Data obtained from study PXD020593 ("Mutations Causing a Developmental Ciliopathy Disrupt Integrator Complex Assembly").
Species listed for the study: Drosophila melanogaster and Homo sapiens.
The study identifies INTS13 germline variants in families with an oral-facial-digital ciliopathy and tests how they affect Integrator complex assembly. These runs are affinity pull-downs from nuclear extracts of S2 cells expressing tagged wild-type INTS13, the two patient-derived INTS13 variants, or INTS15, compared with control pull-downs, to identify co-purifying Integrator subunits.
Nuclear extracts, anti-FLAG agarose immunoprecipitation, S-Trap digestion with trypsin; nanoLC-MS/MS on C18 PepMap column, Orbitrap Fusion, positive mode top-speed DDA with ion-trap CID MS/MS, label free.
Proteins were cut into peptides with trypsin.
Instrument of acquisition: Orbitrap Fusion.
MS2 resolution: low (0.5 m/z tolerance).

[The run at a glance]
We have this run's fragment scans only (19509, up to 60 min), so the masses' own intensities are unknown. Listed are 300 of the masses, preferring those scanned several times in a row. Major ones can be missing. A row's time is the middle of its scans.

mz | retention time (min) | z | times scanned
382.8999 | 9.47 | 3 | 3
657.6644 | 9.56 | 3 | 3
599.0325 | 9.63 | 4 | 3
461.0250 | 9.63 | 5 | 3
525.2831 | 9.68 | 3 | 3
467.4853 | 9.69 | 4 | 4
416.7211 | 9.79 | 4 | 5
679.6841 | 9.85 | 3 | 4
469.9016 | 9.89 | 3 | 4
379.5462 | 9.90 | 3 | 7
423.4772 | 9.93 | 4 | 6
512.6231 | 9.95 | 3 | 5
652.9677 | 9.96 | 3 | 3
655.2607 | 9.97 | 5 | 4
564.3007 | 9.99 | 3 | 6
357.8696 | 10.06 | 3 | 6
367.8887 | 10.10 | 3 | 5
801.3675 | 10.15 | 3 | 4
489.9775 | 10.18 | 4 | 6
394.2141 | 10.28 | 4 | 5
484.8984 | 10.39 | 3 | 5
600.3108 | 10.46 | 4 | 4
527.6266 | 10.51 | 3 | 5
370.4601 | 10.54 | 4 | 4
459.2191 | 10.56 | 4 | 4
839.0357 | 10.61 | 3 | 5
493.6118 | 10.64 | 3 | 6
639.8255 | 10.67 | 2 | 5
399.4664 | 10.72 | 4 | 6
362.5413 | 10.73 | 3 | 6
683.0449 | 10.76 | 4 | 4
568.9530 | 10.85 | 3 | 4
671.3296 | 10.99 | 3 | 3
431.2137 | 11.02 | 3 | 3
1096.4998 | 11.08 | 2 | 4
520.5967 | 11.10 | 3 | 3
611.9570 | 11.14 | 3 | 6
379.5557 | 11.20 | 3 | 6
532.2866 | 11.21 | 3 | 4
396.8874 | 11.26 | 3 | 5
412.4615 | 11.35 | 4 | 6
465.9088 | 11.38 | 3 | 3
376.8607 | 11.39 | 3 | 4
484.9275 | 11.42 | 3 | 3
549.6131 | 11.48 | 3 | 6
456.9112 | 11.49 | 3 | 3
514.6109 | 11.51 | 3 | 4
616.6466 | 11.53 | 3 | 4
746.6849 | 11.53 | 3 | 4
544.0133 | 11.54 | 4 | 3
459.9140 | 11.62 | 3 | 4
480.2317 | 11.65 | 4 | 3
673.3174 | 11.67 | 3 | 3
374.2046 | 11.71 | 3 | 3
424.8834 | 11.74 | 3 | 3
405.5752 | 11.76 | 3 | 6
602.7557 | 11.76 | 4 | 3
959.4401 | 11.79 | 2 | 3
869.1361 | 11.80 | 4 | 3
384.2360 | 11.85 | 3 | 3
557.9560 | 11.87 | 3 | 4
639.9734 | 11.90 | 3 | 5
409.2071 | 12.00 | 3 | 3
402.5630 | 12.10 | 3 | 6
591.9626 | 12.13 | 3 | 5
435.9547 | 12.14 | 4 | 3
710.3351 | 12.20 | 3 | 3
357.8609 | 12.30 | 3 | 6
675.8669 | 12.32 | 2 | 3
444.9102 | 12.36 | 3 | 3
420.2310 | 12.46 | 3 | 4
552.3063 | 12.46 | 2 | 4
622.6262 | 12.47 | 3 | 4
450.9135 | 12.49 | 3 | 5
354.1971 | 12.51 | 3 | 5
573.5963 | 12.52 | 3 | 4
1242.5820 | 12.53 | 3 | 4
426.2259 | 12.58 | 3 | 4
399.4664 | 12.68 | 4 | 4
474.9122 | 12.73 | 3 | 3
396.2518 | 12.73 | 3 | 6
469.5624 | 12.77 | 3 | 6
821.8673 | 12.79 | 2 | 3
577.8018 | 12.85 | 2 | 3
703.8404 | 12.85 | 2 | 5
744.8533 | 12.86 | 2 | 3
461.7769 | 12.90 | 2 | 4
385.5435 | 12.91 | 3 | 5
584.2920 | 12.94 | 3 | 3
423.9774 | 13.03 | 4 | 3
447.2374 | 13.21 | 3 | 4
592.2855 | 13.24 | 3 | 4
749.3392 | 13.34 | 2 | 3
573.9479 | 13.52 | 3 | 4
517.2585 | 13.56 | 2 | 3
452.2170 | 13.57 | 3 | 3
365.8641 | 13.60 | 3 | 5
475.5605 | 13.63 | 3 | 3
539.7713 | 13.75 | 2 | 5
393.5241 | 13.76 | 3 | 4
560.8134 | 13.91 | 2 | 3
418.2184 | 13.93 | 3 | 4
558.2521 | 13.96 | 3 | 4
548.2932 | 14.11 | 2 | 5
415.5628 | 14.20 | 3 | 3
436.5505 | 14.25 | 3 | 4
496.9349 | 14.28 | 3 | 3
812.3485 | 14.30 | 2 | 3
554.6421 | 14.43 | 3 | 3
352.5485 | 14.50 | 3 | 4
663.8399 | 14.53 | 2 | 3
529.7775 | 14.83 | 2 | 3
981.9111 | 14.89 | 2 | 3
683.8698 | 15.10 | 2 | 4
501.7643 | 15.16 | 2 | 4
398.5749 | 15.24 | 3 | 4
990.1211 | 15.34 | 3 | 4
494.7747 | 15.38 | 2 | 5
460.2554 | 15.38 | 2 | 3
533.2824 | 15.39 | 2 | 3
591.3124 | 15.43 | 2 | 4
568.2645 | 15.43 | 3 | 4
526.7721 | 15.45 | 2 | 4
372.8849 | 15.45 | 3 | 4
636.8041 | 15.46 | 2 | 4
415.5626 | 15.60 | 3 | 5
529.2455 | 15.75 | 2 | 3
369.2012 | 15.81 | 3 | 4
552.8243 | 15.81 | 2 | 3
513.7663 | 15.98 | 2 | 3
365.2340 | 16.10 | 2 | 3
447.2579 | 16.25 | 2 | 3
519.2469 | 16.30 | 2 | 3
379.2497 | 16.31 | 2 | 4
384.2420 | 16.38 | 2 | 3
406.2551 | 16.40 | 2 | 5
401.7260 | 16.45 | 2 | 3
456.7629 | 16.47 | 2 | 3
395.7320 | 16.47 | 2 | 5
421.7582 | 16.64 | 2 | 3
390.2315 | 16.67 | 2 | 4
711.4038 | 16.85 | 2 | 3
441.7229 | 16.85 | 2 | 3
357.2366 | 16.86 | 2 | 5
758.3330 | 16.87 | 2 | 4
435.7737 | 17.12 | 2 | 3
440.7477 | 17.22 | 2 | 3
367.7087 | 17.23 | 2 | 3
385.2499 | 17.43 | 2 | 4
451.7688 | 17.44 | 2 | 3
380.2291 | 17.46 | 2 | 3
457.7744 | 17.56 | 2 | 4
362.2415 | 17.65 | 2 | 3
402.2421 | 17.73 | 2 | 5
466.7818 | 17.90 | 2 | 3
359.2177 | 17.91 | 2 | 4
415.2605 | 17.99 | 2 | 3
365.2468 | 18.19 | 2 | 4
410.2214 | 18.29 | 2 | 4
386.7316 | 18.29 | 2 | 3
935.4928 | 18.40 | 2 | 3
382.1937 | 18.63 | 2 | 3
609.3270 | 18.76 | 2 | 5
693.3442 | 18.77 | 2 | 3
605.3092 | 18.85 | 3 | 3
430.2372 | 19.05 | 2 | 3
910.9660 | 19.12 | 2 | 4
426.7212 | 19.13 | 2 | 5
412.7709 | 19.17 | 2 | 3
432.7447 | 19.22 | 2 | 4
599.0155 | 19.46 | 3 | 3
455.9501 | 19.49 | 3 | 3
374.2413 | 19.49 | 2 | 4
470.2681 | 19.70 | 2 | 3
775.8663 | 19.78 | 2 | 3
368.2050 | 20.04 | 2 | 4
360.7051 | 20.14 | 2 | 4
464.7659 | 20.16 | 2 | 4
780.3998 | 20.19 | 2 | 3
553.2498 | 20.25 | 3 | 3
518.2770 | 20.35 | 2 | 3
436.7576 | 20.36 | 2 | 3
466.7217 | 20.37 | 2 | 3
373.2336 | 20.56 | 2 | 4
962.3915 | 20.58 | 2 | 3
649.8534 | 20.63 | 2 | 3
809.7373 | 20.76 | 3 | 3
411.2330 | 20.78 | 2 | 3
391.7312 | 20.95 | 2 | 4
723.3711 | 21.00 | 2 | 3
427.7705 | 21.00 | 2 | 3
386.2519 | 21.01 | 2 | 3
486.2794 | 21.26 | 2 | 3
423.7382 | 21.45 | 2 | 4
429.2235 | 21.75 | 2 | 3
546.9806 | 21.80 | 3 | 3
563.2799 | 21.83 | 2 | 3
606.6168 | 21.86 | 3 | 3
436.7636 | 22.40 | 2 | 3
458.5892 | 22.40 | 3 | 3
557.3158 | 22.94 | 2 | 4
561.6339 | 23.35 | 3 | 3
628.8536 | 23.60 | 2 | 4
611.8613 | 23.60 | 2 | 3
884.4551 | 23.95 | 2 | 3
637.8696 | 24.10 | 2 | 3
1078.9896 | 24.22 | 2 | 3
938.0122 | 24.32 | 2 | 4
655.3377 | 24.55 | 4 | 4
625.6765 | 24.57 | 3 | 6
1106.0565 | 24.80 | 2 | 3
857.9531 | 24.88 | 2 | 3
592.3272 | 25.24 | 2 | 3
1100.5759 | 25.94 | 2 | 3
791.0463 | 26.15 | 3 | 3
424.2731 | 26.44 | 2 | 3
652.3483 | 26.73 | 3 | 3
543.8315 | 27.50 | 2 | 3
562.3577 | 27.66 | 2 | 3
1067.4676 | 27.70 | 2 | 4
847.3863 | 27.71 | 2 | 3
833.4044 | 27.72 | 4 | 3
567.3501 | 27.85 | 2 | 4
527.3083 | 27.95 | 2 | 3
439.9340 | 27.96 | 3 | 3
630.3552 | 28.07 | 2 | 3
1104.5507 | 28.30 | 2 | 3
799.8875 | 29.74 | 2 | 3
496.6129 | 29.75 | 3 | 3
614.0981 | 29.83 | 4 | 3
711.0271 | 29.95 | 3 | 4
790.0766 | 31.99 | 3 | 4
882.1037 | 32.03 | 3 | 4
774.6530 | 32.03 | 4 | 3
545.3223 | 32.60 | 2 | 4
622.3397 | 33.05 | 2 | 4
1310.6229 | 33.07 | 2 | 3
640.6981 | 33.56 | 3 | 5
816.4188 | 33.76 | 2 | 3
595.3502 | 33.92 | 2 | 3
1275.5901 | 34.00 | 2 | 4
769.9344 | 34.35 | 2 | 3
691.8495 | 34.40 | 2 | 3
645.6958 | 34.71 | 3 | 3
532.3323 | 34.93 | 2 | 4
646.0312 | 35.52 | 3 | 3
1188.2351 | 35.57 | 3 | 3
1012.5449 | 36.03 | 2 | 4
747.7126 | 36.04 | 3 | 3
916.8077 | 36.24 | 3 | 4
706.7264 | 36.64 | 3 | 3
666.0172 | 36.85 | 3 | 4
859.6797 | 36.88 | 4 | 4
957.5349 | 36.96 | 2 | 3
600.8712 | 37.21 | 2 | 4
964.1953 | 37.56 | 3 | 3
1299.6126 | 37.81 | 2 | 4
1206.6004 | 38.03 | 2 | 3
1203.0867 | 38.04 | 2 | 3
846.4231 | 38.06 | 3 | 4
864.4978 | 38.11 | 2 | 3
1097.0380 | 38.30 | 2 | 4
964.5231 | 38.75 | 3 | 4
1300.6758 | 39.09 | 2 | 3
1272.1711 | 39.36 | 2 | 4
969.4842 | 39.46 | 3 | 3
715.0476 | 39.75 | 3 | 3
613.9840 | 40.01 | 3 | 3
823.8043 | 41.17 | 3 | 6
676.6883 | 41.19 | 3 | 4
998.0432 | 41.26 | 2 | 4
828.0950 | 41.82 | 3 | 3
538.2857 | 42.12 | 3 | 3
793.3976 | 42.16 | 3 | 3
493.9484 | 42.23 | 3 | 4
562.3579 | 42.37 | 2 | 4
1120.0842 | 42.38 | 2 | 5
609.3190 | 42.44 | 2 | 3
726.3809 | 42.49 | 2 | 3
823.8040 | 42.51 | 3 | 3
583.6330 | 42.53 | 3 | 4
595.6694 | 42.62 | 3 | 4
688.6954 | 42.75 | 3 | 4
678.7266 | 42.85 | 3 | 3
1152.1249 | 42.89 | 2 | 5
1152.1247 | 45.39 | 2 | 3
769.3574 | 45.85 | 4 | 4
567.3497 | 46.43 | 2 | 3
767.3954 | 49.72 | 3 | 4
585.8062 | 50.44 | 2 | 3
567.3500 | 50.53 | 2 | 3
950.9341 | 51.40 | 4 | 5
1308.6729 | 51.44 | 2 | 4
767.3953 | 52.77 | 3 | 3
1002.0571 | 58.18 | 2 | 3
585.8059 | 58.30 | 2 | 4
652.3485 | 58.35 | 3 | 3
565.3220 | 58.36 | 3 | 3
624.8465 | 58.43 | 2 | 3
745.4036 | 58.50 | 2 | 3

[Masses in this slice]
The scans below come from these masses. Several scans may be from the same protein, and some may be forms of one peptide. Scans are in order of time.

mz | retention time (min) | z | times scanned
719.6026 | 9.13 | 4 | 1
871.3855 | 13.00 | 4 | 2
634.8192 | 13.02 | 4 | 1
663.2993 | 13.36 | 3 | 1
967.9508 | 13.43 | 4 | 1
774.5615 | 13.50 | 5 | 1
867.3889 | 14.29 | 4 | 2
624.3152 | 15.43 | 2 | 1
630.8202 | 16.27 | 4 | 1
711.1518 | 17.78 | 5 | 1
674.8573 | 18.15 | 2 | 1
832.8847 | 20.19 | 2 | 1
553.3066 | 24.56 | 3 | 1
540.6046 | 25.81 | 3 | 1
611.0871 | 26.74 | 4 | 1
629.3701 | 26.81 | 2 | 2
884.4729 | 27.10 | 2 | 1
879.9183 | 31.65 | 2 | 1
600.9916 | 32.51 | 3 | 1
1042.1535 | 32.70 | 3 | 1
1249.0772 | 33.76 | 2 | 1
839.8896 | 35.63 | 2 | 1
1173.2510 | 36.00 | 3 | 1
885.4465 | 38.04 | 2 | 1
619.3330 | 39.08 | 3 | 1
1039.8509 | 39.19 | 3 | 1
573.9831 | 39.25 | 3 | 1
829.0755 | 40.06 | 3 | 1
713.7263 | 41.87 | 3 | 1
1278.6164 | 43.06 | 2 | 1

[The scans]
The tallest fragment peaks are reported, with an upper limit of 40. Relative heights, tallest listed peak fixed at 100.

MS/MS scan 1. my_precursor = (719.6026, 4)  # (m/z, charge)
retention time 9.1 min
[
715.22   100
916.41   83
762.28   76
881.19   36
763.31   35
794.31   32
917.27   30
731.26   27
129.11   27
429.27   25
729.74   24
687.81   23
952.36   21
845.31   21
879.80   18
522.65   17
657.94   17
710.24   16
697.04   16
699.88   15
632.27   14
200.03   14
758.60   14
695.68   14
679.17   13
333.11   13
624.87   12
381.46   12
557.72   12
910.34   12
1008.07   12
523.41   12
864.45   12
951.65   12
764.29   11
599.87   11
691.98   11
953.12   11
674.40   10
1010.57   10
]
Suggested sequence: AQQQPHHYQQQQQQQQVPPQHQR [0.90]
Source protein: Rho GTPase activating protein at 71E, isoform D (RhoGAP71E, B7Z058, Drosophila melanogaster)
Fragment annotation: 200.03 (b2); 687.81 (b11^2 or y11^2); 715.22 (p-H2O^4); 729.74 (y17^3); 762.28 (y6); 763.31 (y6 13C); 879.80 (y14^2 or b14^2); 1008.07 (b16^2)

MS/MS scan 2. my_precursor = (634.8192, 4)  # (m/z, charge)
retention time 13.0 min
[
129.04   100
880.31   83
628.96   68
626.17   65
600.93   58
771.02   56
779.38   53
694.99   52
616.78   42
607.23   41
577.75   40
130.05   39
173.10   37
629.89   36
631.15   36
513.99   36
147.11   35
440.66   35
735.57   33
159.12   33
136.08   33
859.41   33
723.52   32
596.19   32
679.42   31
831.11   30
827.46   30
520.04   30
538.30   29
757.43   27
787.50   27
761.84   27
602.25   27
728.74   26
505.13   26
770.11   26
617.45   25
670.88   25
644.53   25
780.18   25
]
Suggested sequence: KKPNLDKESNDSNSVSDM(ox)LAVTK [0.90]
Source protein: Bifunctional lysine-specific demethylase and histidyl-hydroxylase NO66 (NO66, Q7K4H4, Drosophila melanogaster)
Fragment annotation: 129.04 (y1-H2O or b2^2); 147.11 (y1); 520.04 (b14^3); 577.75 (b10^2); 728.74 (y20^3); 779.38 (b14^2); 880.31 (y8)

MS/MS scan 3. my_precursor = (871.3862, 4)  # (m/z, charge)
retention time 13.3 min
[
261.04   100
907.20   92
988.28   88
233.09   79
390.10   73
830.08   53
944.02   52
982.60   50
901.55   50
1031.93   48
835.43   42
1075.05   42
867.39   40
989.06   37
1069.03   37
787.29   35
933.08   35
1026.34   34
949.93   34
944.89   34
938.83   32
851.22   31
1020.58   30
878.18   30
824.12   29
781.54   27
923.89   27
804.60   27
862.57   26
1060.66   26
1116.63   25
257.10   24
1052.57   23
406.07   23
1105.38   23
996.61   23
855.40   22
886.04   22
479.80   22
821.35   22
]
Suggested sequence: MEEMDQSQQQQQQQQHQQQQHGEIM(ox)LSR [0.90]
Source protein: Box A-binding factor (srp, P52172, Drosophila melanogaster)
Fragment annotation: 233.09 (a2); 261.04 (b2); 390.10 (b3); 479.80 (y8^2); 804.60 (y13^2); 821.35 (y7); 835.43 (y20^3); 851.22 (b7); 878.18 (y21^3); 907.20 (y22^3 or b22^3); 923.89 (y15-NH3^2 or y15-H2O^2); 938.83 (b15^2); 996.61 (y16^2); 1031.93 (y25^3); 1060.66 (y17^2); 1075.05 (y26^3)

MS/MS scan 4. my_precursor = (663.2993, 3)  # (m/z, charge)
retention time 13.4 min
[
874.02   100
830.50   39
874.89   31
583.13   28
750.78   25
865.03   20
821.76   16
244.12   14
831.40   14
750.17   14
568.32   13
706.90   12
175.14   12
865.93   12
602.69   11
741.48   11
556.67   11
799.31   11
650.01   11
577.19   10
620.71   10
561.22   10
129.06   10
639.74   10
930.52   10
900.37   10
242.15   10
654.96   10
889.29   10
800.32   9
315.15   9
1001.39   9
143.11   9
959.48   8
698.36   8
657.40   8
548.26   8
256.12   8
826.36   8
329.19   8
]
Suggested sequence: AGLSC(cam)SNC(cam)HTTHTSLWR [0.99]
Source protein: Box A-binding factor (srp, P52172, Drosophila melanogaster)
Fragment annotation: 129.06 (b2); 175.14 (y1); 242.15 (b3); 329.19 (b4); 561.22 (y4); 583.13 (y14^3); 620.71 (y15^3); 639.74 (y16^3); 650.01 (y10^2); 654.96 (b12-H2O^2); 657.40 (p-H2O^3); 706.90 (y11^2); 741.48 (y12-H2O^2); 750.78 (y12^2); 799.31 (y6); 830.50 (y13^2); 865.03 (y14-H2O^2); 874.02 (y14^2); 900.37 (y7); 930.52 (y15^2); 1001.39 (y8)

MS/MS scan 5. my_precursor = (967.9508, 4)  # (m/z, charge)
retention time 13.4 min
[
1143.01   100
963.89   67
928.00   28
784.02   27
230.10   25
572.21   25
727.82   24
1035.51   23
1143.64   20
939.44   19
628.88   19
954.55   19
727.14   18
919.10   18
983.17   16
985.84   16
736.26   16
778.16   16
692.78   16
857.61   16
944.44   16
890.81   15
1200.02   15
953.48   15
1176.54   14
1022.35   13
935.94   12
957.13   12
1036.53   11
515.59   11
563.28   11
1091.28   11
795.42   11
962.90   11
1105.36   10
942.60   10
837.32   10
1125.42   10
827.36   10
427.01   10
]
Suggested sequence: DNLTPHQHSLLQSLSQSQSQSHSHAHSTDSSQSGSK [0.90]
Source protein: LD26007p (meso18E, Q9V3Z3, Drosophila melanogaster)
Fragment annotation: 230.10 (b2); 572.21 (b10^2); 628.88 (b11^2); 692.78 (b12^2); 795.42 (y8); 919.10 (y18-H2O^2); 928.00 (y18^2); 963.89 (p-H2O^4); 983.17 (y19-H2O^2 or y10); 1035.51 (y20^2); 1143.01 (y22^2); 1143.64 (b10); 1176.54 (y33^3); 1200.02 (y23^2)

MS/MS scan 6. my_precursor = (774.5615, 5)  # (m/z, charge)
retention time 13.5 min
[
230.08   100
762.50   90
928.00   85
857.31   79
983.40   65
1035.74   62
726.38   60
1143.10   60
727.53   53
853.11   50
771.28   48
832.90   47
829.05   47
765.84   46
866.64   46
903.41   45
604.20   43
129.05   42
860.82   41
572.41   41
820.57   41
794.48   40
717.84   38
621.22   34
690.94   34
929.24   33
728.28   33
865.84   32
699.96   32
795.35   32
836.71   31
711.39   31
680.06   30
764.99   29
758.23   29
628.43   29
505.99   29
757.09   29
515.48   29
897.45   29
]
The same neutral mass as scan 5, at another charge and at about the same time. Recurring here: that scan's b2, b10^2, y18^2, y20^2 and y22^2.
Suggested sequence: DNLTPHQHSLLQSLSQSQSQSHSHAHSTDSSQSGSK [0.90]
Source protein: LD26007p (meso18E, Q9V3Z3, Drosophila melanogaster)
Fragment annotation: 129.05 (y1-H2O); 230.08 (b2); 505.99 (y5); 515.48 (b9^2); 572.41 (b10^2); 680.06 (y7); 690.94 (y20^3); 762.50 (y22^3); 771.28 (p-H2O^5); 820.57 (y16^2); 829.05 (y24^3); 836.71 (b15^2); 928.00 (y18^2); 983.40 (y10); 1035.74 (y20^2); 1143.10 (y22^2)

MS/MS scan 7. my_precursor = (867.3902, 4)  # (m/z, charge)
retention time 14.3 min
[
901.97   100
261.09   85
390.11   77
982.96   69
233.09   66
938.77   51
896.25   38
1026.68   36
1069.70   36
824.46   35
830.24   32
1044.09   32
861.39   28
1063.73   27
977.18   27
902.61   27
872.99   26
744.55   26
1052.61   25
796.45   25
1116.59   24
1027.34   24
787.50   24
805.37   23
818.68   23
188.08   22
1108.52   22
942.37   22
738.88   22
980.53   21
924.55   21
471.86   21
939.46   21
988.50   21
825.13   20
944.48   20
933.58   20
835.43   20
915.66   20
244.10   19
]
Relative to scan 3, the neutral mass is about 15.98 Da lighter. Shared peaks include scan 3's b2, b3 and b15^2. Shifted by that mass, divided by the ion's charge: that scan's y7 to 805.37, y8^2 to 471.86, y13^2 to 796.45, y16^2 to 988.50, y20^3 to 830.24.
Suggested sequence: MEEMDQSQQQQQQQQHQQQQHGEIMLSR [0.99]
Source protein: Box A-binding factor (srp, P52172, Drosophila melanogaster)
Fragment annotation: 188.08 (y3^2); 233.09 (a2); 244.10 (y2-H2O or b2-NH3); 261.09 (b2); 390.11 (b3); 471.86 (y8^2); 796.45 (y13^2); 805.37 (y7); 830.24 (y20^3); 872.99 (y21^3); 901.97 (y22^3); 915.66 (y15-H2O^2); 924.55 (y15^2 or y8-H2O); 938.77 (b15^2); 942.37 (y8); 982.96 (y24^3); 988.50 (y16^2); 1026.68 (y25^3); 1052.61 (y17^2 or y9-H2O); 1069.70 (y26^3); 1116.59 (y18^2)

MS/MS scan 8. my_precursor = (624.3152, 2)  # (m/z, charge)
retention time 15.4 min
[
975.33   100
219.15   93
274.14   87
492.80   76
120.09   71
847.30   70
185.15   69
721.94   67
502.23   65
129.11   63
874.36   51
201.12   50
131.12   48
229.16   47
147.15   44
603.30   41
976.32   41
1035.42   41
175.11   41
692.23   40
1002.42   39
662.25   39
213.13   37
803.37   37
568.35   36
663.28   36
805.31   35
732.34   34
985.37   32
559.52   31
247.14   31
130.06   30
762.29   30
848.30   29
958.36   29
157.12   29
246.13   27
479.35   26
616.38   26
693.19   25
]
Suggested sequence: AGGGSLLSNAADSK [0.65]
Source protein: Box A-binding factor (srp, P52172, Drosophila melanogaster), if the peptide is right
Fragment annotation: 129.11 (b2); 147.15 (y1); 692.23 (y7); 805.31 (y8)

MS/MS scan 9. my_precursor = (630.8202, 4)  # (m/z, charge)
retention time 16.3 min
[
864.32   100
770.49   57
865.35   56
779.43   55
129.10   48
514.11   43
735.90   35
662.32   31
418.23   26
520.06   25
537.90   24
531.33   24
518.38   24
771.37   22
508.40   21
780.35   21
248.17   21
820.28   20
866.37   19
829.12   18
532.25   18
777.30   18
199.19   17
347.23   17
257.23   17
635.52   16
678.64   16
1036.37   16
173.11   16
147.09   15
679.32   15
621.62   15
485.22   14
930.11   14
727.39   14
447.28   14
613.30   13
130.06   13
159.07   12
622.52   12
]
Against scan 2, the neutral mass is about 16.00 Da lighter. Recurring here: scan 2's b14^2 and y1. Shifted by that mass: scan 2's y8 to 864.32.
Suggested sequence: KKPNLDKESNDSNSVSDMLAVTK [0.99]
Source protein: Bifunctional lysine-specific demethylase and histidyl-hydroxylase NO66 (NO66, Q7K4H4, Drosophila melanogaster)
Fragment annotation: 129.10 (y1-H2O or b2^2); 147.09 (y1); 248.17 (y2); 257.23 (b2); 347.23 (y3); 418.23 (y4); 531.33 (y5); 635.52 (b11^2); 662.32 (y6); 679.32 (b6-NH3 or b12^2); 735.90 (b13^2); 770.49 (b14-H2O^2); 777.30 (y7); 779.43 (b14^2); 829.12 (b15^2); 864.32 (y8); 865.35 (y8 13C); 930.11 (b17^2)

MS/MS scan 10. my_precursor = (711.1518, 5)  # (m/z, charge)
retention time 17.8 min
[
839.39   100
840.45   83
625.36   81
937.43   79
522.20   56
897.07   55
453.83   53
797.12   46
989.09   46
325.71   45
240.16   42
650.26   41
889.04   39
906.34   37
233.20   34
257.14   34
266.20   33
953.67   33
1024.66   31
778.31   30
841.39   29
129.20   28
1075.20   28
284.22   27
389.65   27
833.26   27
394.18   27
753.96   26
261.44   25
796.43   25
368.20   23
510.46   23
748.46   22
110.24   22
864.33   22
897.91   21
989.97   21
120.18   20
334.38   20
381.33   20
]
Suggested sequence: HQQQQQQLQQQTAALLGQHEQHVTNYAMHK [0.99]
Source protein: Box A-binding factor (srp, P52172, Drosophila melanogaster)
Fragment annotation: 261.44 (b4^2); 266.20 (b2 or y2-H2O); 284.22 (y2); 325.71 (b5^2); 389.65 (b6^2); 394.18 (b3); 453.83 (b7^2); 510.46 (b8^2); 522.20 (b4); 650.26 (b5); 778.31 (b6); 864.33 (y7); 897.07 (y15^2); 906.34 (b7); 937.43 (b16^2); 953.67 (y16^2); 989.09 (y17^2); 1024.66 (y18^2); 1075.20 (y19^2)

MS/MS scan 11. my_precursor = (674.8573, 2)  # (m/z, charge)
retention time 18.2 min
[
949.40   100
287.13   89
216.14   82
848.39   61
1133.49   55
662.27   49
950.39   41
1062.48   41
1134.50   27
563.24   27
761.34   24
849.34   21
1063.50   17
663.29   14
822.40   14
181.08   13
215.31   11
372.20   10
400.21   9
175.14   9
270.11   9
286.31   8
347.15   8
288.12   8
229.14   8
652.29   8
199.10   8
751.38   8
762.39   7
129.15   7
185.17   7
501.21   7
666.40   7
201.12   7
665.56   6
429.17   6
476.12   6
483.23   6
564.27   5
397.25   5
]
Suggested sequence: SQALTSVVSETAR [0.99]
Source protein: Box A-binding factor (srp, P52172, Drosophila melanogaster)
Fragment annotation: 175.14 (y1); 199.10 (b2-NH3); 216.14 (b2); 229.14 (y2-NH3); 270.11 (b3-NH3); 287.13 (b3); 347.15 (y3); 372.20 (a4); 400.21 (b4); 476.12 (y4); 483.23 (b5-H2O); 501.21 (b5); 563.24 (y5); 564.27 (y5 13C); 662.27 (y6); 663.29 (y6 13C); 761.34 (y7); 762.39 (y7 13C); 848.39 (y8); 849.34 (y8 13C); 949.40 (y9); 950.39 (y9 13C); 1062.48 (y10); 1063.50 (y10 13C); 1133.49 (y11); 1134.50 (y11 13C)

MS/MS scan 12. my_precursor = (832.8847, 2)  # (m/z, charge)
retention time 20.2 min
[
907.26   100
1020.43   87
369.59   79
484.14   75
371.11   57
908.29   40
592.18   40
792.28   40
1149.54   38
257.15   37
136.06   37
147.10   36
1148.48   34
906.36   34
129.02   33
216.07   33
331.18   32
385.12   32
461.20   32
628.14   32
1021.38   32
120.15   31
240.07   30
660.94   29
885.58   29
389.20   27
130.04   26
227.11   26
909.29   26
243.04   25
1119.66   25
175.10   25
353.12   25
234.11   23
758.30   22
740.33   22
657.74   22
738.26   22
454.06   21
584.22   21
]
Suggested sequence: EMQQQIDAEMGGSIK [0.99]
Source protein: LD32453p (Q4QQB8, Drosophila melanogaster)
Fragment annotation: 129.02 (y1-H2O); 147.10 (y1); 243.04 (b2-H2O); 371.11 (b3-H2O); 389.20 (b3); 454.06 (y9^2); 461.20 (y5); 592.18 (y6); 628.14 (b5-NH3); 740.33 (b6-H2O); 758.30 (b6); 792.28 (y8); 907.26 (y9); 908.29 (y9 13C); 1020.43 (y10); 1021.38 (y10 13C); 1148.48 (y11)

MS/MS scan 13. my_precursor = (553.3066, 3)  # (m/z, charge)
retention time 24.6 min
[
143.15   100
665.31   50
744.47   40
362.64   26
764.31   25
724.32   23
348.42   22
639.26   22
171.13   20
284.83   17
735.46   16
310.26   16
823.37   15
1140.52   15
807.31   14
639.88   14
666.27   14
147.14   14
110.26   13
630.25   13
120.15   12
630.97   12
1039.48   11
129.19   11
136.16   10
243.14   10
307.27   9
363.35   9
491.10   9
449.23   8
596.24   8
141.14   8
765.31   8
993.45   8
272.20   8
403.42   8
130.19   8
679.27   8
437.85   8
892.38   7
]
Suggested sequence: GLPLHTFQVLGNAYK [0.99]
Source protein: Bifunctional lysine-specific demethylase and histidyl-hydroxylase NO66 (NO66, Q7K4H4, Drosophila melanogaster)
Fragment annotation: 110.26 (imm(H)); 120.15 (imm(F)); 129.19 (y1-H2O); 136.16 (imm(Y)); 143.15 (a2); 147.14 (y1); 171.13 (b2); 310.26 (y2 or b6^2); 437.85 (y8-H2O^2); 630.25 (b12-H2O^2 or y11-H2O^2); 639.26 (y11^2 or b12^2); 665.31 (y6); 666.27 (y6 13C); 735.46 (y13-H2O^2); 744.47 (y13^2); 764.31 (y7); 765.31 (y7 13C); 892.38 (y8); 993.45 (b9); 1039.48 (y9); 1140.52 (y10)

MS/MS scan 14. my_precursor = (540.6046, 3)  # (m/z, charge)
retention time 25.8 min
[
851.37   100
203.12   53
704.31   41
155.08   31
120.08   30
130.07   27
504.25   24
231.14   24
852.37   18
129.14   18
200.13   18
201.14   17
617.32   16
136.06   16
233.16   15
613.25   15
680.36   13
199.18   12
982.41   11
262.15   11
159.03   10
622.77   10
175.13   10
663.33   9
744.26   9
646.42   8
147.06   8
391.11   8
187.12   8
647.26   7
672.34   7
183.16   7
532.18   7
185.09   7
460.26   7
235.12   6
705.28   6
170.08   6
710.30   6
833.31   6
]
Suggested sequence: FIDFIC(cam)NHLGEVR [0.90]
Source protein: U3 small nucleolar RNA-associated protein 15 homolog (EG:25E8.3, O46069, Drosophila melanogaster)
Fragment annotation: 120.08 (imm(F)); 175.13 (y1); 233.16 (a2); 262.15 (b4^2); 460.26 (y4); 622.77 (y10^2); 680.36 (y11^2); 710.30 (y6)

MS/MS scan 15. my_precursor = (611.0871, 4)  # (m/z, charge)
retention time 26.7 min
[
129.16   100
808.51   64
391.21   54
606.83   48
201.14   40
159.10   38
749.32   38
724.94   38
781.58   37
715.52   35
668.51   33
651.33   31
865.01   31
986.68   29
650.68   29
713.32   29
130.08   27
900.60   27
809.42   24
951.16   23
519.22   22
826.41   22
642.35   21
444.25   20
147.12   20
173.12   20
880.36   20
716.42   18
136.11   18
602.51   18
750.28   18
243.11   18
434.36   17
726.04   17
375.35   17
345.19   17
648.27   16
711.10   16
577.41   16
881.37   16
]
Suggested sequence: KIEVATALWEHGLLMTEKPFK [0.99]
Source protein: Bifunctional lysine-specific demethylase and histidyl-hydroxylase NO66 (NO66, Q7K4H4, Drosophila melanogaster)
Fragment annotation: 147.12 (y1); 159.10 (imm(W)); 375.35 (y6^2); 391.21 (y3); 434.36 (y11^3); 519.22 (y4); 606.83 (p-H2O^4); 642.35 (b6); 648.27 (y5); 651.33 (y11^2); 668.51 (b12^2); 713.32 (b7); 715.52 (y12^2); 724.94 (b13^2); 749.32 (y6); 750.28 (y6 13C); 781.58 (b14^2); 808.51 (y13^2); 826.41 (b8); 865.01 (y14^2); 880.36 (y7); 900.60 (y15^2); 951.16 (y16^2); 986.68 (y17^2)

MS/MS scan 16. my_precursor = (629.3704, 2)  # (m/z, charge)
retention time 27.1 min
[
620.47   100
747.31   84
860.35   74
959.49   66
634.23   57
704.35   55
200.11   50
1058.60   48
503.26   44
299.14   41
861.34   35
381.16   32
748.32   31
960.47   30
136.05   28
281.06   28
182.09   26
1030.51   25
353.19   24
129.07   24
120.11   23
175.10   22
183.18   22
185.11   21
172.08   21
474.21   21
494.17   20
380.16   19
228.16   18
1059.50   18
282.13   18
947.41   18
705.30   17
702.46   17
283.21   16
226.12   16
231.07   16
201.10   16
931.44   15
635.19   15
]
Suggested sequence: QAVVILMGSLAR [0.99]
Source protein: Lethal (3) 80Fj, isoform A (l(3)80Fj, Q7PLL6, Drosophila melanogaster)
Fragment annotation: 172.08 (a2); 175.10 (y1); 182.09 (b2-H2O); 200.11 (b2); 228.16 (y2-H2O); 281.06 (b3-H2O); 299.14 (b3); 380.16 (b4-H2O); 381.16 (b4-NH3); 494.17 (b5-NH3); 503.26 (y5); 620.47 (p-H2O^2); 634.23 (y6); 635.19 (y6 13C); 747.31 (y7); 748.32 (y7 13C); 860.35 (y8); 861.34 (y8 13C); 959.49 (y9); 960.47 (y9 13C); 1058.60 (y10); 1059.50 (y10 13C)

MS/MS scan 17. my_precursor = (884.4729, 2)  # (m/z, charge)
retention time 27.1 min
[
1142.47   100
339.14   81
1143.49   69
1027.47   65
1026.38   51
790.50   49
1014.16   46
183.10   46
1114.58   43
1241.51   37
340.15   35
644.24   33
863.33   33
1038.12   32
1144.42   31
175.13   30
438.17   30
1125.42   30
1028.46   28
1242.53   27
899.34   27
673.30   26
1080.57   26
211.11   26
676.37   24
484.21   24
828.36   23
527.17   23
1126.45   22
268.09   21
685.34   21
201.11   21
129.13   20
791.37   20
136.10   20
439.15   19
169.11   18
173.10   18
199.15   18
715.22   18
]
Suggested sequence: TSPIQVN(deam)GAALAC(cam)PLVR [0.98]
Source protein: Bifunctional lysine-specific demethylase and histidyl-hydroxylase NO66 (NO66, Q7K4H4, Drosophila melanogaster)
Fragment annotation: 175.13 (y1); 268.09 (b3-H2O); 484.21 (y4); 527.17 (b5); 644.24 (y5); 685.34 (y13^2); 715.22 (y6); 790.50 (y15^2); 828.36 (y7); 899.34 (y8); 1027.47 (y10); 1028.46 (y10 13C); 1125.42 (y11-NH3); 1126.45 (y11-NH3 13C); 1142.47 (y11); 1143.49 (y11 13C); 1241.51 (y12); 1242.53 (y12 13C)

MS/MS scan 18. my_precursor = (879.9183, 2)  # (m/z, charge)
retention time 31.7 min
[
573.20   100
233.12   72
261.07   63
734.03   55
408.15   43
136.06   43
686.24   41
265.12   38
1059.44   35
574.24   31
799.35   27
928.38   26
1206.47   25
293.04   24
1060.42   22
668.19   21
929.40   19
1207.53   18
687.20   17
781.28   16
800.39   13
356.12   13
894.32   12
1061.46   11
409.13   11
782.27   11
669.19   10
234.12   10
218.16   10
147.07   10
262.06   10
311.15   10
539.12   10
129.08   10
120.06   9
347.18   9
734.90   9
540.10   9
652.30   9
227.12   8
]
Suggested sequence: YEPYFMEILPEEAK [0.99]
Source protein: Bifunctional lysine-specific demethylase and histidyl-hydroxylase NO66 (NO66, Q7K4H4, Drosophila melanogaster)
Fragment annotation: 120.06 (imm(F)); 129.08 (y1-H2O); 147.07 (y1); 218.16 (y2); 265.12 (a2); 293.04 (b2); 347.18 (y3); 573.20 (y5); 574.24 (y5 13C); 668.19 (y6-H2O); 669.19 (y6-H2O 13C); 686.24 (y6); 687.20 (y6 13C); 734.03 (y12^2); 781.28 (y7-H2O); 799.35 (y7); 800.39 (y7 13C); 928.38 (y8); 929.40 (y8 13C); 1059.44 (y9); 1060.42 (y9 13C); 1206.47 (y10); 1207.53 (y10 13C)

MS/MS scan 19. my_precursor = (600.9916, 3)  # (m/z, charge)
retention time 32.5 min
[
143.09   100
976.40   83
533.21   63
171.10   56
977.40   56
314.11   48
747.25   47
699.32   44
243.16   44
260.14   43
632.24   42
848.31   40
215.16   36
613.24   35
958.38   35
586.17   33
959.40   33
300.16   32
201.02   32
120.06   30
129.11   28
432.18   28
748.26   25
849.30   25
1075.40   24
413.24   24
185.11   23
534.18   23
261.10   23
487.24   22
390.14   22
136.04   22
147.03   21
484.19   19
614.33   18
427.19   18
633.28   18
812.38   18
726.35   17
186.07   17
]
Suggested sequence: GLELAEIVGATDVTGDIK [0.99]
Source protein: Heterochromatin protein 1c (HP1c, Q9VCU6, Drosophila melanogaster)
Fragment annotation: 129.11 (y1-H2O); 143.09 (a2); 147.03 (y1); 171.10 (b2); 260.14 (y2); 300.16 (b3); 413.24 (b4); 432.18 (y4); 484.19 (b5); 533.21 (y5); 534.18 (y5 13C); 613.24 (b6); 614.33 (b6 13C); 632.24 (y6); 633.28 (y6 13C); 726.35 (b7); 747.25 (y7); 748.26 (y7 13C); 848.31 (y8); 849.30 (y8 13C); 976.40 (y10); 977.40 (y10 13C); 1075.40 (y11)

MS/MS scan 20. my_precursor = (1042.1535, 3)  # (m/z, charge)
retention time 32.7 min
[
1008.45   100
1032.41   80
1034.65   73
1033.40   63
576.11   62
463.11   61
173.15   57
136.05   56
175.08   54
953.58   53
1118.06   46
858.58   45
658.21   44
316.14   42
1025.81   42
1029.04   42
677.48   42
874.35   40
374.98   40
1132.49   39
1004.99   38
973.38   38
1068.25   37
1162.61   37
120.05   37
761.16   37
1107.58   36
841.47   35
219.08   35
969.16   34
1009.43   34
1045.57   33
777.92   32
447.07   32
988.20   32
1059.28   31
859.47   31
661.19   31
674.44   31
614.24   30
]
Suggested sequence: DMQNSMALVQTAGGSLYSYVTDDDVTSKK [0.90]
Source protein: LD32453p (Q4QQB8, Drosophila melanogaster)
Fragment annotation: 136.05 (imm(Y)); 219.08 (a2); 374.98 (b3); 463.11 (y4); 576.11 (b5); 677.48 (y6); 953.58 (y18^2); 1008.45 (y9); 1068.25 (y20^2); 1107.58 (y10)

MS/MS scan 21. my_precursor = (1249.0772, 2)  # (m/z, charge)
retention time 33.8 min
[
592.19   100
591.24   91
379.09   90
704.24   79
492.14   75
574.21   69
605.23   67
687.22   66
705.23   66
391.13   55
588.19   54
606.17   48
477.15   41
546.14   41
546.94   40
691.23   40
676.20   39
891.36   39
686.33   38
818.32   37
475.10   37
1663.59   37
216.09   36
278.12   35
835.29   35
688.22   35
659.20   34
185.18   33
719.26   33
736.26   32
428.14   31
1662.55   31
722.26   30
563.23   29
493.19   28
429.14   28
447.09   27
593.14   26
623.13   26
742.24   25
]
Suggested sequence: LVTNYLMPSEDDIDEAVDQMAK [0.90]
Source protein: Bifunctional lysine-specific demethylase and histidyl-hydroxylase NO66 (NO66, Q7K4H4, Drosophila melanogaster)
Fragment annotation: 185.18 (a2); 428.14 (b4); 477.15 (y4); 563.23 (a5); 574.21 (b5-NH3 or y5-H2O); 591.24 (b5); 592.19 (y5); 593.14 (y5 13C); 686.33 (b6-H2O); 687.22 (b6-NH3); 688.22 (b6-NH3 13C); 691.23 (y6); 704.24 (b6); 818.32 (b7-NH3); 835.29 (b7); 891.36 (y8); 1662.55 (y15); 1663.59 (y15 13C)

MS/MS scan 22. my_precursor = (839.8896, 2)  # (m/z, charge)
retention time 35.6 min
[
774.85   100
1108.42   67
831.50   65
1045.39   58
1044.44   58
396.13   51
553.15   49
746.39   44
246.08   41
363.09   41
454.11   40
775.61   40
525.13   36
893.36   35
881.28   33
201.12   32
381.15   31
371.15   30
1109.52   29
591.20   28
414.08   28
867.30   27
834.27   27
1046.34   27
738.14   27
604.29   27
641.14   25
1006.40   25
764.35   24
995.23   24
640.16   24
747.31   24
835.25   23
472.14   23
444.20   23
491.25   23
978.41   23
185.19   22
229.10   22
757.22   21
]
Suggested sequence: (pyro)-QVC(cam)TVLQEFFHC(cam)K [0.99]
Source protein: Bifunctional lysine-specific demethylase and histidyl-hydroxylase NO66 (NO66, Q7K4H4, Drosophila melanogaster)
Fragment annotation: 371.15 (b3); 444.20 (y3); 454.11 (b4-H2O); 472.14 (b4); 553.15 (b5-H2O); 591.20 (y4); 604.29 (y9^2); 738.14 (y5); 867.30 (y6); 978.41 (y7-NH3); 995.23 (y7); 1108.42 (y8); 1109.52 (y8 13C)

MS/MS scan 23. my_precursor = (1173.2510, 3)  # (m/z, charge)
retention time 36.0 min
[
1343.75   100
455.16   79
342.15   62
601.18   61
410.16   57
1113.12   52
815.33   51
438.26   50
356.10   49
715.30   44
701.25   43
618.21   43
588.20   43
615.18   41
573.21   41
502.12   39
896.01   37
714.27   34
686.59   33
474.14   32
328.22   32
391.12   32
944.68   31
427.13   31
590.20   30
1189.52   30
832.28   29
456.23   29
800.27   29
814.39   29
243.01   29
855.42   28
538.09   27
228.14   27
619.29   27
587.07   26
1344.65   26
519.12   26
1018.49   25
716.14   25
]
Suggested sequence: VGANLYLTPPNSQGFAPHYDDIEAFVIQVEGR [0.90]
Source protein: Bifunctional lysine-specific demethylase and histidyl-hydroxylase NO66 (NO66, Q7K4H4, Drosophila melanogaster)
Fragment annotation: 228.14 (b3); 342.15 (b4); 455.16 (b5); 456.23 (b5 13C); 474.14 (y8^2); 588.20 (y5); 590.20 (a6); 601.18 (b6-NH3); 618.21 (b6); 701.25 (y6); 714.27 (b7-NH3); 800.27 (y7); 814.39 (b8-H2O); 832.28 (b8); 855.42 (b17-H2O^2); 896.01 (y15^2 or y24^3); 944.68 (y16^2); 1018.49 (y9); 1189.52 (y21^2); 1343.75 (y24^2)

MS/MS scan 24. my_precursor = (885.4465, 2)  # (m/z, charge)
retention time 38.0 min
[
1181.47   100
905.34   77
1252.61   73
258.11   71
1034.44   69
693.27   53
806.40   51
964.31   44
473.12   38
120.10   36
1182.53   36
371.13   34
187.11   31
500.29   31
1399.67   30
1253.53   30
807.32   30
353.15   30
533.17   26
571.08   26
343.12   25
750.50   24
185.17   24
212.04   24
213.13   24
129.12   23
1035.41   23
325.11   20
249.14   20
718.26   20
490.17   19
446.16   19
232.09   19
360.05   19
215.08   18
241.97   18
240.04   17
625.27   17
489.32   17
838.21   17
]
Suggested sequence: EGALFAFEVLC(cam)STLGR [0.99]
Source protein: Lethal (3) 80Fj, isoform A (l(3)80Fj, Q7PLL6, Drosophila melanogaster)
Fragment annotation: 120.10 (imm(F)); 187.11 (b2); 215.08 (y2-NH3); 232.09 (y2); 240.04 (b3-H2O); 258.11 (b3); 343.12 (a4); 353.15 (b4-H2O); 371.13 (b4); 446.16 (y4); 490.17 (a5); 500.29 (b5-H2O); 533.17 (y5); 571.08 (b6-H2O); 693.27 (y6); 718.26 (b7-H2O); 806.40 (y7); 807.32 (y7 13C); 905.34 (y8); 964.31 (b9); 1034.44 (y9); 1035.41 (y9 13C); 1181.47 (y10); 1182.53 (y10 13C); 1252.61 (y11); 1253.53 (y11 13C); 1399.67 (y12)

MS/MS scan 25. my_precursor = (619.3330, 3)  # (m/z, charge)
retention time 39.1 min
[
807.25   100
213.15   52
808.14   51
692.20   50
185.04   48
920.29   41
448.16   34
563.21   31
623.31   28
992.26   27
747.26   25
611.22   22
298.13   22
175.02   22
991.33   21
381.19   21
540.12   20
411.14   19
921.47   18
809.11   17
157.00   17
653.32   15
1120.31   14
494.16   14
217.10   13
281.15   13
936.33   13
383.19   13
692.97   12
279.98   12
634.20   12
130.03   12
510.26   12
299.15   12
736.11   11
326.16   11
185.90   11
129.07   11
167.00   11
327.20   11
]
Suggested sequence: LVLPSLLEALDEDSWR [0.99]
Source protein: Lethal (3) 80Fj, isoform A (l(3)80Fj, Q7PLL6, Drosophila melanogaster)
Fragment annotation: 157.00 (y1-H2O); 175.02 (y1); 185.04 (a2); 213.15 (b2); 298.13 (a3); 326.16 (b3); 448.16 (y3); 510.26 (b5); 563.21 (y4); 623.31 (b6); 692.20 (y5); 807.25 (y6); 808.14 (y6 13C); 920.29 (y7); 921.47 (y7 13C); 991.33 (y8); 1120.31 (y9)

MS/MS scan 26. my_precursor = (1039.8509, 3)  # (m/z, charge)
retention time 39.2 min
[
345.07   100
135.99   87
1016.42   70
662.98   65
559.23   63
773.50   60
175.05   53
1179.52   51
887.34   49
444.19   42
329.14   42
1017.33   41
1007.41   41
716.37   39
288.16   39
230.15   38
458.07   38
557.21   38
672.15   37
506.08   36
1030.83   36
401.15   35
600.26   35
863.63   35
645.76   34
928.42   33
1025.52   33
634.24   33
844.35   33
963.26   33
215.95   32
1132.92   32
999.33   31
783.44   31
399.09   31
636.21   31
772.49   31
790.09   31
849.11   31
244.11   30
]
Suggested sequence: TNEIVNEYIDNYIASAQYENTISALIR [0.99]
Source protein: Lethal (3) 80Fj, isoform A (l(3)80Fj, Q7PLL6, Drosophila melanogaster)
Fragment annotation: 135.99 (imm(Y)); 175.05 (y1); 215.95 (b2); 288.16 (y2); 345.07 (b3); 401.15 (y3); 444.19 (y8^2); 458.07 (b4); 557.21 (b5); 559.23 (y5); 773.50 (y7); 887.34 (y8); 963.26 (b8); 1016.42 (y9); 1017.33 (y9 13C); 1179.52 (y10)

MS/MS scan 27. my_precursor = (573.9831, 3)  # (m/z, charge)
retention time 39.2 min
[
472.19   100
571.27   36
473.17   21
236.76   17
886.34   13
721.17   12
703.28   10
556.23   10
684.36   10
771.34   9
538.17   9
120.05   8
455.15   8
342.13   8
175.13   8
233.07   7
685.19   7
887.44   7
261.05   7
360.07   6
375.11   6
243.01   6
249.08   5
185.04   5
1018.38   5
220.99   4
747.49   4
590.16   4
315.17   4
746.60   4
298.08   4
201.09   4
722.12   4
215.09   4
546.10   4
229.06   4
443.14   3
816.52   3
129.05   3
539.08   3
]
Suggested sequence: EMVLTFIDSLVPTVR [0.99]
Source protein: Lethal (3) 80Fj, isoform A (l(3)80Fj, Q7PLL6, Drosophila melanogaster)
Fragment annotation: 120.05 (imm(F)); 175.13 (y1); 233.07 (a2); 236.76 (y4^2); 243.01 (b2-H2O); 261.05 (b2); 342.13 (b3-H2O); 360.07 (b3); 375.11 (y3); 455.15 (b4-H2O or y4-NH3); 472.19 (y4); 556.23 (b5-H2O); 571.27 (y5); 684.36 (y6); 703.28 (b6-H2O); 771.34 (y7); 886.34 (y8); 887.44 (y8 13C); 1018.38 (b9-H2O)

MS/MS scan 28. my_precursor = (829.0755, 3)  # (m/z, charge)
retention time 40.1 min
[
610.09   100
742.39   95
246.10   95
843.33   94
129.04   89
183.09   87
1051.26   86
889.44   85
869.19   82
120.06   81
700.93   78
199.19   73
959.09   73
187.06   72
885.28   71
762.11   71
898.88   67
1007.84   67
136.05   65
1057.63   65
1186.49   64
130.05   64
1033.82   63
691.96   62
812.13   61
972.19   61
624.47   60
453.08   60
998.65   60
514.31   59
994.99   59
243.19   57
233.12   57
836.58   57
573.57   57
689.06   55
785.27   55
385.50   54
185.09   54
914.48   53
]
Suggested sequence: no confident match

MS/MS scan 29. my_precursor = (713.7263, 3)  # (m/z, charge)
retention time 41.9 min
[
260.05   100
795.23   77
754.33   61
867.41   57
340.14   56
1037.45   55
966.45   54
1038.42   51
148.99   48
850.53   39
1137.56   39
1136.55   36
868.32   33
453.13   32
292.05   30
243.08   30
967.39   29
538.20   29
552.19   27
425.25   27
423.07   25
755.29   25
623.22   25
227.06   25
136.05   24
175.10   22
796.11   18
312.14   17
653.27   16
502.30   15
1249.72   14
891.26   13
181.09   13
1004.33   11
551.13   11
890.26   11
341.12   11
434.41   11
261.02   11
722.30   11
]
Suggested sequence: MQYQPELIVAVITDLLHR [0.99]
Source protein: U3 small nucleolar RNA-associated protein 15 homolog (EG:25E8.3, O46069, Drosophila melanogaster)
Fragment annotation: 136.05 (imm(Y)); 175.10 (y1); 243.08 (b2-NH3); 260.05 (b2); 312.14 (y2); 423.07 (b3); 425.25 (y3); 434.41 (y7^2); 502.30 (b8^2); 538.20 (y4); 551.13 (b4); 552.19 (b9^2); 653.27 (y5); 754.33 (y6); 755.29 (y6 13C); 795.23 (y14^2); 867.41 (y7); 868.32 (y7 13C); 890.26 (b7); 966.45 (y8); 967.39 (y8 13C); 1004.33 (y17^2); 1037.45 (y9); 1136.55 (y10); 1249.72 (y11)

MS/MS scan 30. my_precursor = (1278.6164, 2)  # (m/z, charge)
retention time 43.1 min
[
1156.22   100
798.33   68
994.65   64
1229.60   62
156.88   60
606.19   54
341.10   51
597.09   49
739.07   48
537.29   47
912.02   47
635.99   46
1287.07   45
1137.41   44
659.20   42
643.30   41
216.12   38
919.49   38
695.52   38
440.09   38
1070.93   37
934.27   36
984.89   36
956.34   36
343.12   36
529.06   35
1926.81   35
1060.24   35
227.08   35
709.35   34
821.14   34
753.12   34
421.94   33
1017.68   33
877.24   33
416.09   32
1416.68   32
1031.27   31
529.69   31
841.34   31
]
Suggested sequence: SPENTLQSIGLIFNMLNFDC(cam)SR [0.90]
Source protein: Lethal (3) 80Fj, isoform A (l(3)80Fj, Q7PLL6, Drosophila melanogaster)
Fragment annotation: 421.94 (y3); 529.06 (b5); 537.29 (y4); 798.33 (y6); 1156.22 (y9); 1416.68 (y11)

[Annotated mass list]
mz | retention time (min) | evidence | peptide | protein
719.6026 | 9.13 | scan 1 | AQQQPHHYQQQQQQQQVPPQHQR | RhoGAP71E
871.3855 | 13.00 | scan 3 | MEEMDQSQQQQQQQQHQQQQHGEIM(ox)LSR | srp
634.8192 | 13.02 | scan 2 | KKPNLDKESNDSNSVSDM(ox)LAVTK | NO66
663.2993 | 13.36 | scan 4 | AGLSC(cam)SNC(cam)HTTHTSLWR | srp
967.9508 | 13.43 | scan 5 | DNLTPHQHSLLQSLSQSQSQSHSHAHSTDSSQSGSK | meso18E
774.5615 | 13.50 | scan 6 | DNLTPHQHSLLQSLSQSQSQSHSHAHSTDSSQSGSK | meso18E
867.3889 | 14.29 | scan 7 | MEEMDQSQQQQQQQQHQQQQHGEIMLSR | srp
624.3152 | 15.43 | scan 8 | AGGGSLLSNAADSK (uncertain) | srp, if the peptide is right
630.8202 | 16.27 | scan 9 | KKPNLDKESNDSNSVSDMLAVTK | NO66
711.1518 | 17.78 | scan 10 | HQQQQQQLQQQTAALLGQHEQHVTNYAMHK | srp
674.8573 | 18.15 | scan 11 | SQALTSVVSETAR | srp
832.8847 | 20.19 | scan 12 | EMQQQIDAEMGGSIK | LD32453p (Q4QQB8)
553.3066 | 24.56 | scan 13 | GLPLHTFQVLGNAYK | NO66
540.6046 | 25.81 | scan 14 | FIDFIC(cam)NHLGEVR | EG:25E8.3
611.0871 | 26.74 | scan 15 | KIEVATALWEHGLLMTEKPFK | NO66
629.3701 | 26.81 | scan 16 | QAVVILMGSLAR | l(3)80Fj
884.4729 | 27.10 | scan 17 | TSPIQVN(deam)GAALAC(cam)PLVR | NO66
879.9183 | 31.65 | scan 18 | YEPYFMEILPEEAK | NO66
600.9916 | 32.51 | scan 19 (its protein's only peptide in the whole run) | GLELAEIVGATDVTGDIK | HP1c (rests on one peptide)
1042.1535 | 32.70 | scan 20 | DMQNSMALVQTAGGSLYSYVTDDDVTSKK | LD32453p (Q4QQB8)
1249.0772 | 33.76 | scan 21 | LVTNYLMPSEDDIDEAVDQMAK | NO66
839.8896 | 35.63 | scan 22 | (pyro)-QVC(cam)TVLQEFFHC(cam)K | NO66
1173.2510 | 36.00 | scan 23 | VGANLYLTPPNSQGFAPHYDDIEAFVIQVEGR | NO66
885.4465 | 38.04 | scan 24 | EGALFAFEVLC(cam)STLGR | l(3)80Fj
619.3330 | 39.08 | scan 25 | LVLPSLLEALDEDSWR | l(3)80Fj
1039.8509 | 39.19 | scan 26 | TNEIVNEYIDNYIASAQYENTISALIR | l(3)80Fj
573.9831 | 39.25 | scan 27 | EMVLTFIDSLVPTVR | l(3)80Fj
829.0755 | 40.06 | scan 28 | unknown | -
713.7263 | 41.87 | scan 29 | MQYQPELIVAVITDLLHR | EG:25E8.3
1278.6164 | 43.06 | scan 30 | SPENTLQSIGLIFNMLNFDC(cam)SR | l(3)80Fj

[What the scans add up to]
- Scans 2, 9, 13, 15, 17, 18, 21, 22 and 23: 8 peptides of Bifunctional lysine-specific demethylase and histidyl-hydroxylase NO66 (NO66, Q7K4H4, Drosophila melanogaster). These scans cover residues 31-53, 137-153, 321-365, 464-478, 495-516, 594-607 and 633-653 of its 653 residues.
- Scans 3, 4, 7, 10 and 11: 4 peptides of Box A-binding factor (srp, P52172, Drosophila melanogaster). These scans cover residues 123-135, 799-815, 1180-1207 and 1223-1252 of its 1264 residues. Scan 8 may belong here too.
- Scans 12 and 20: 2 peptides of LD32453p (Q4QQB8, Drosophila melanogaster). These scans cover residues 294-308 and 543-571 of its 1190 residues.
- Scans 14 and 29: 2 peptides of U3 small nucleolar RNA-associated protein 15 homolog (EG:25E8.3, O46069, Drosophila melanogaster). These scans cover residues 392-409 and 427-439 of its 535 residues.
- Scans 16, 24, 25, 26, 27 and 30: 6 peptides of Lethal (3) 80Fj, isoform A (l(3)80Fj, Q7PLL6, Drosophila melanogaster). These scans cover residues 270-291, 689-715, 1275-1286, 1394-1409, 1455-1470 and 1955-1969 of its 2630 residues.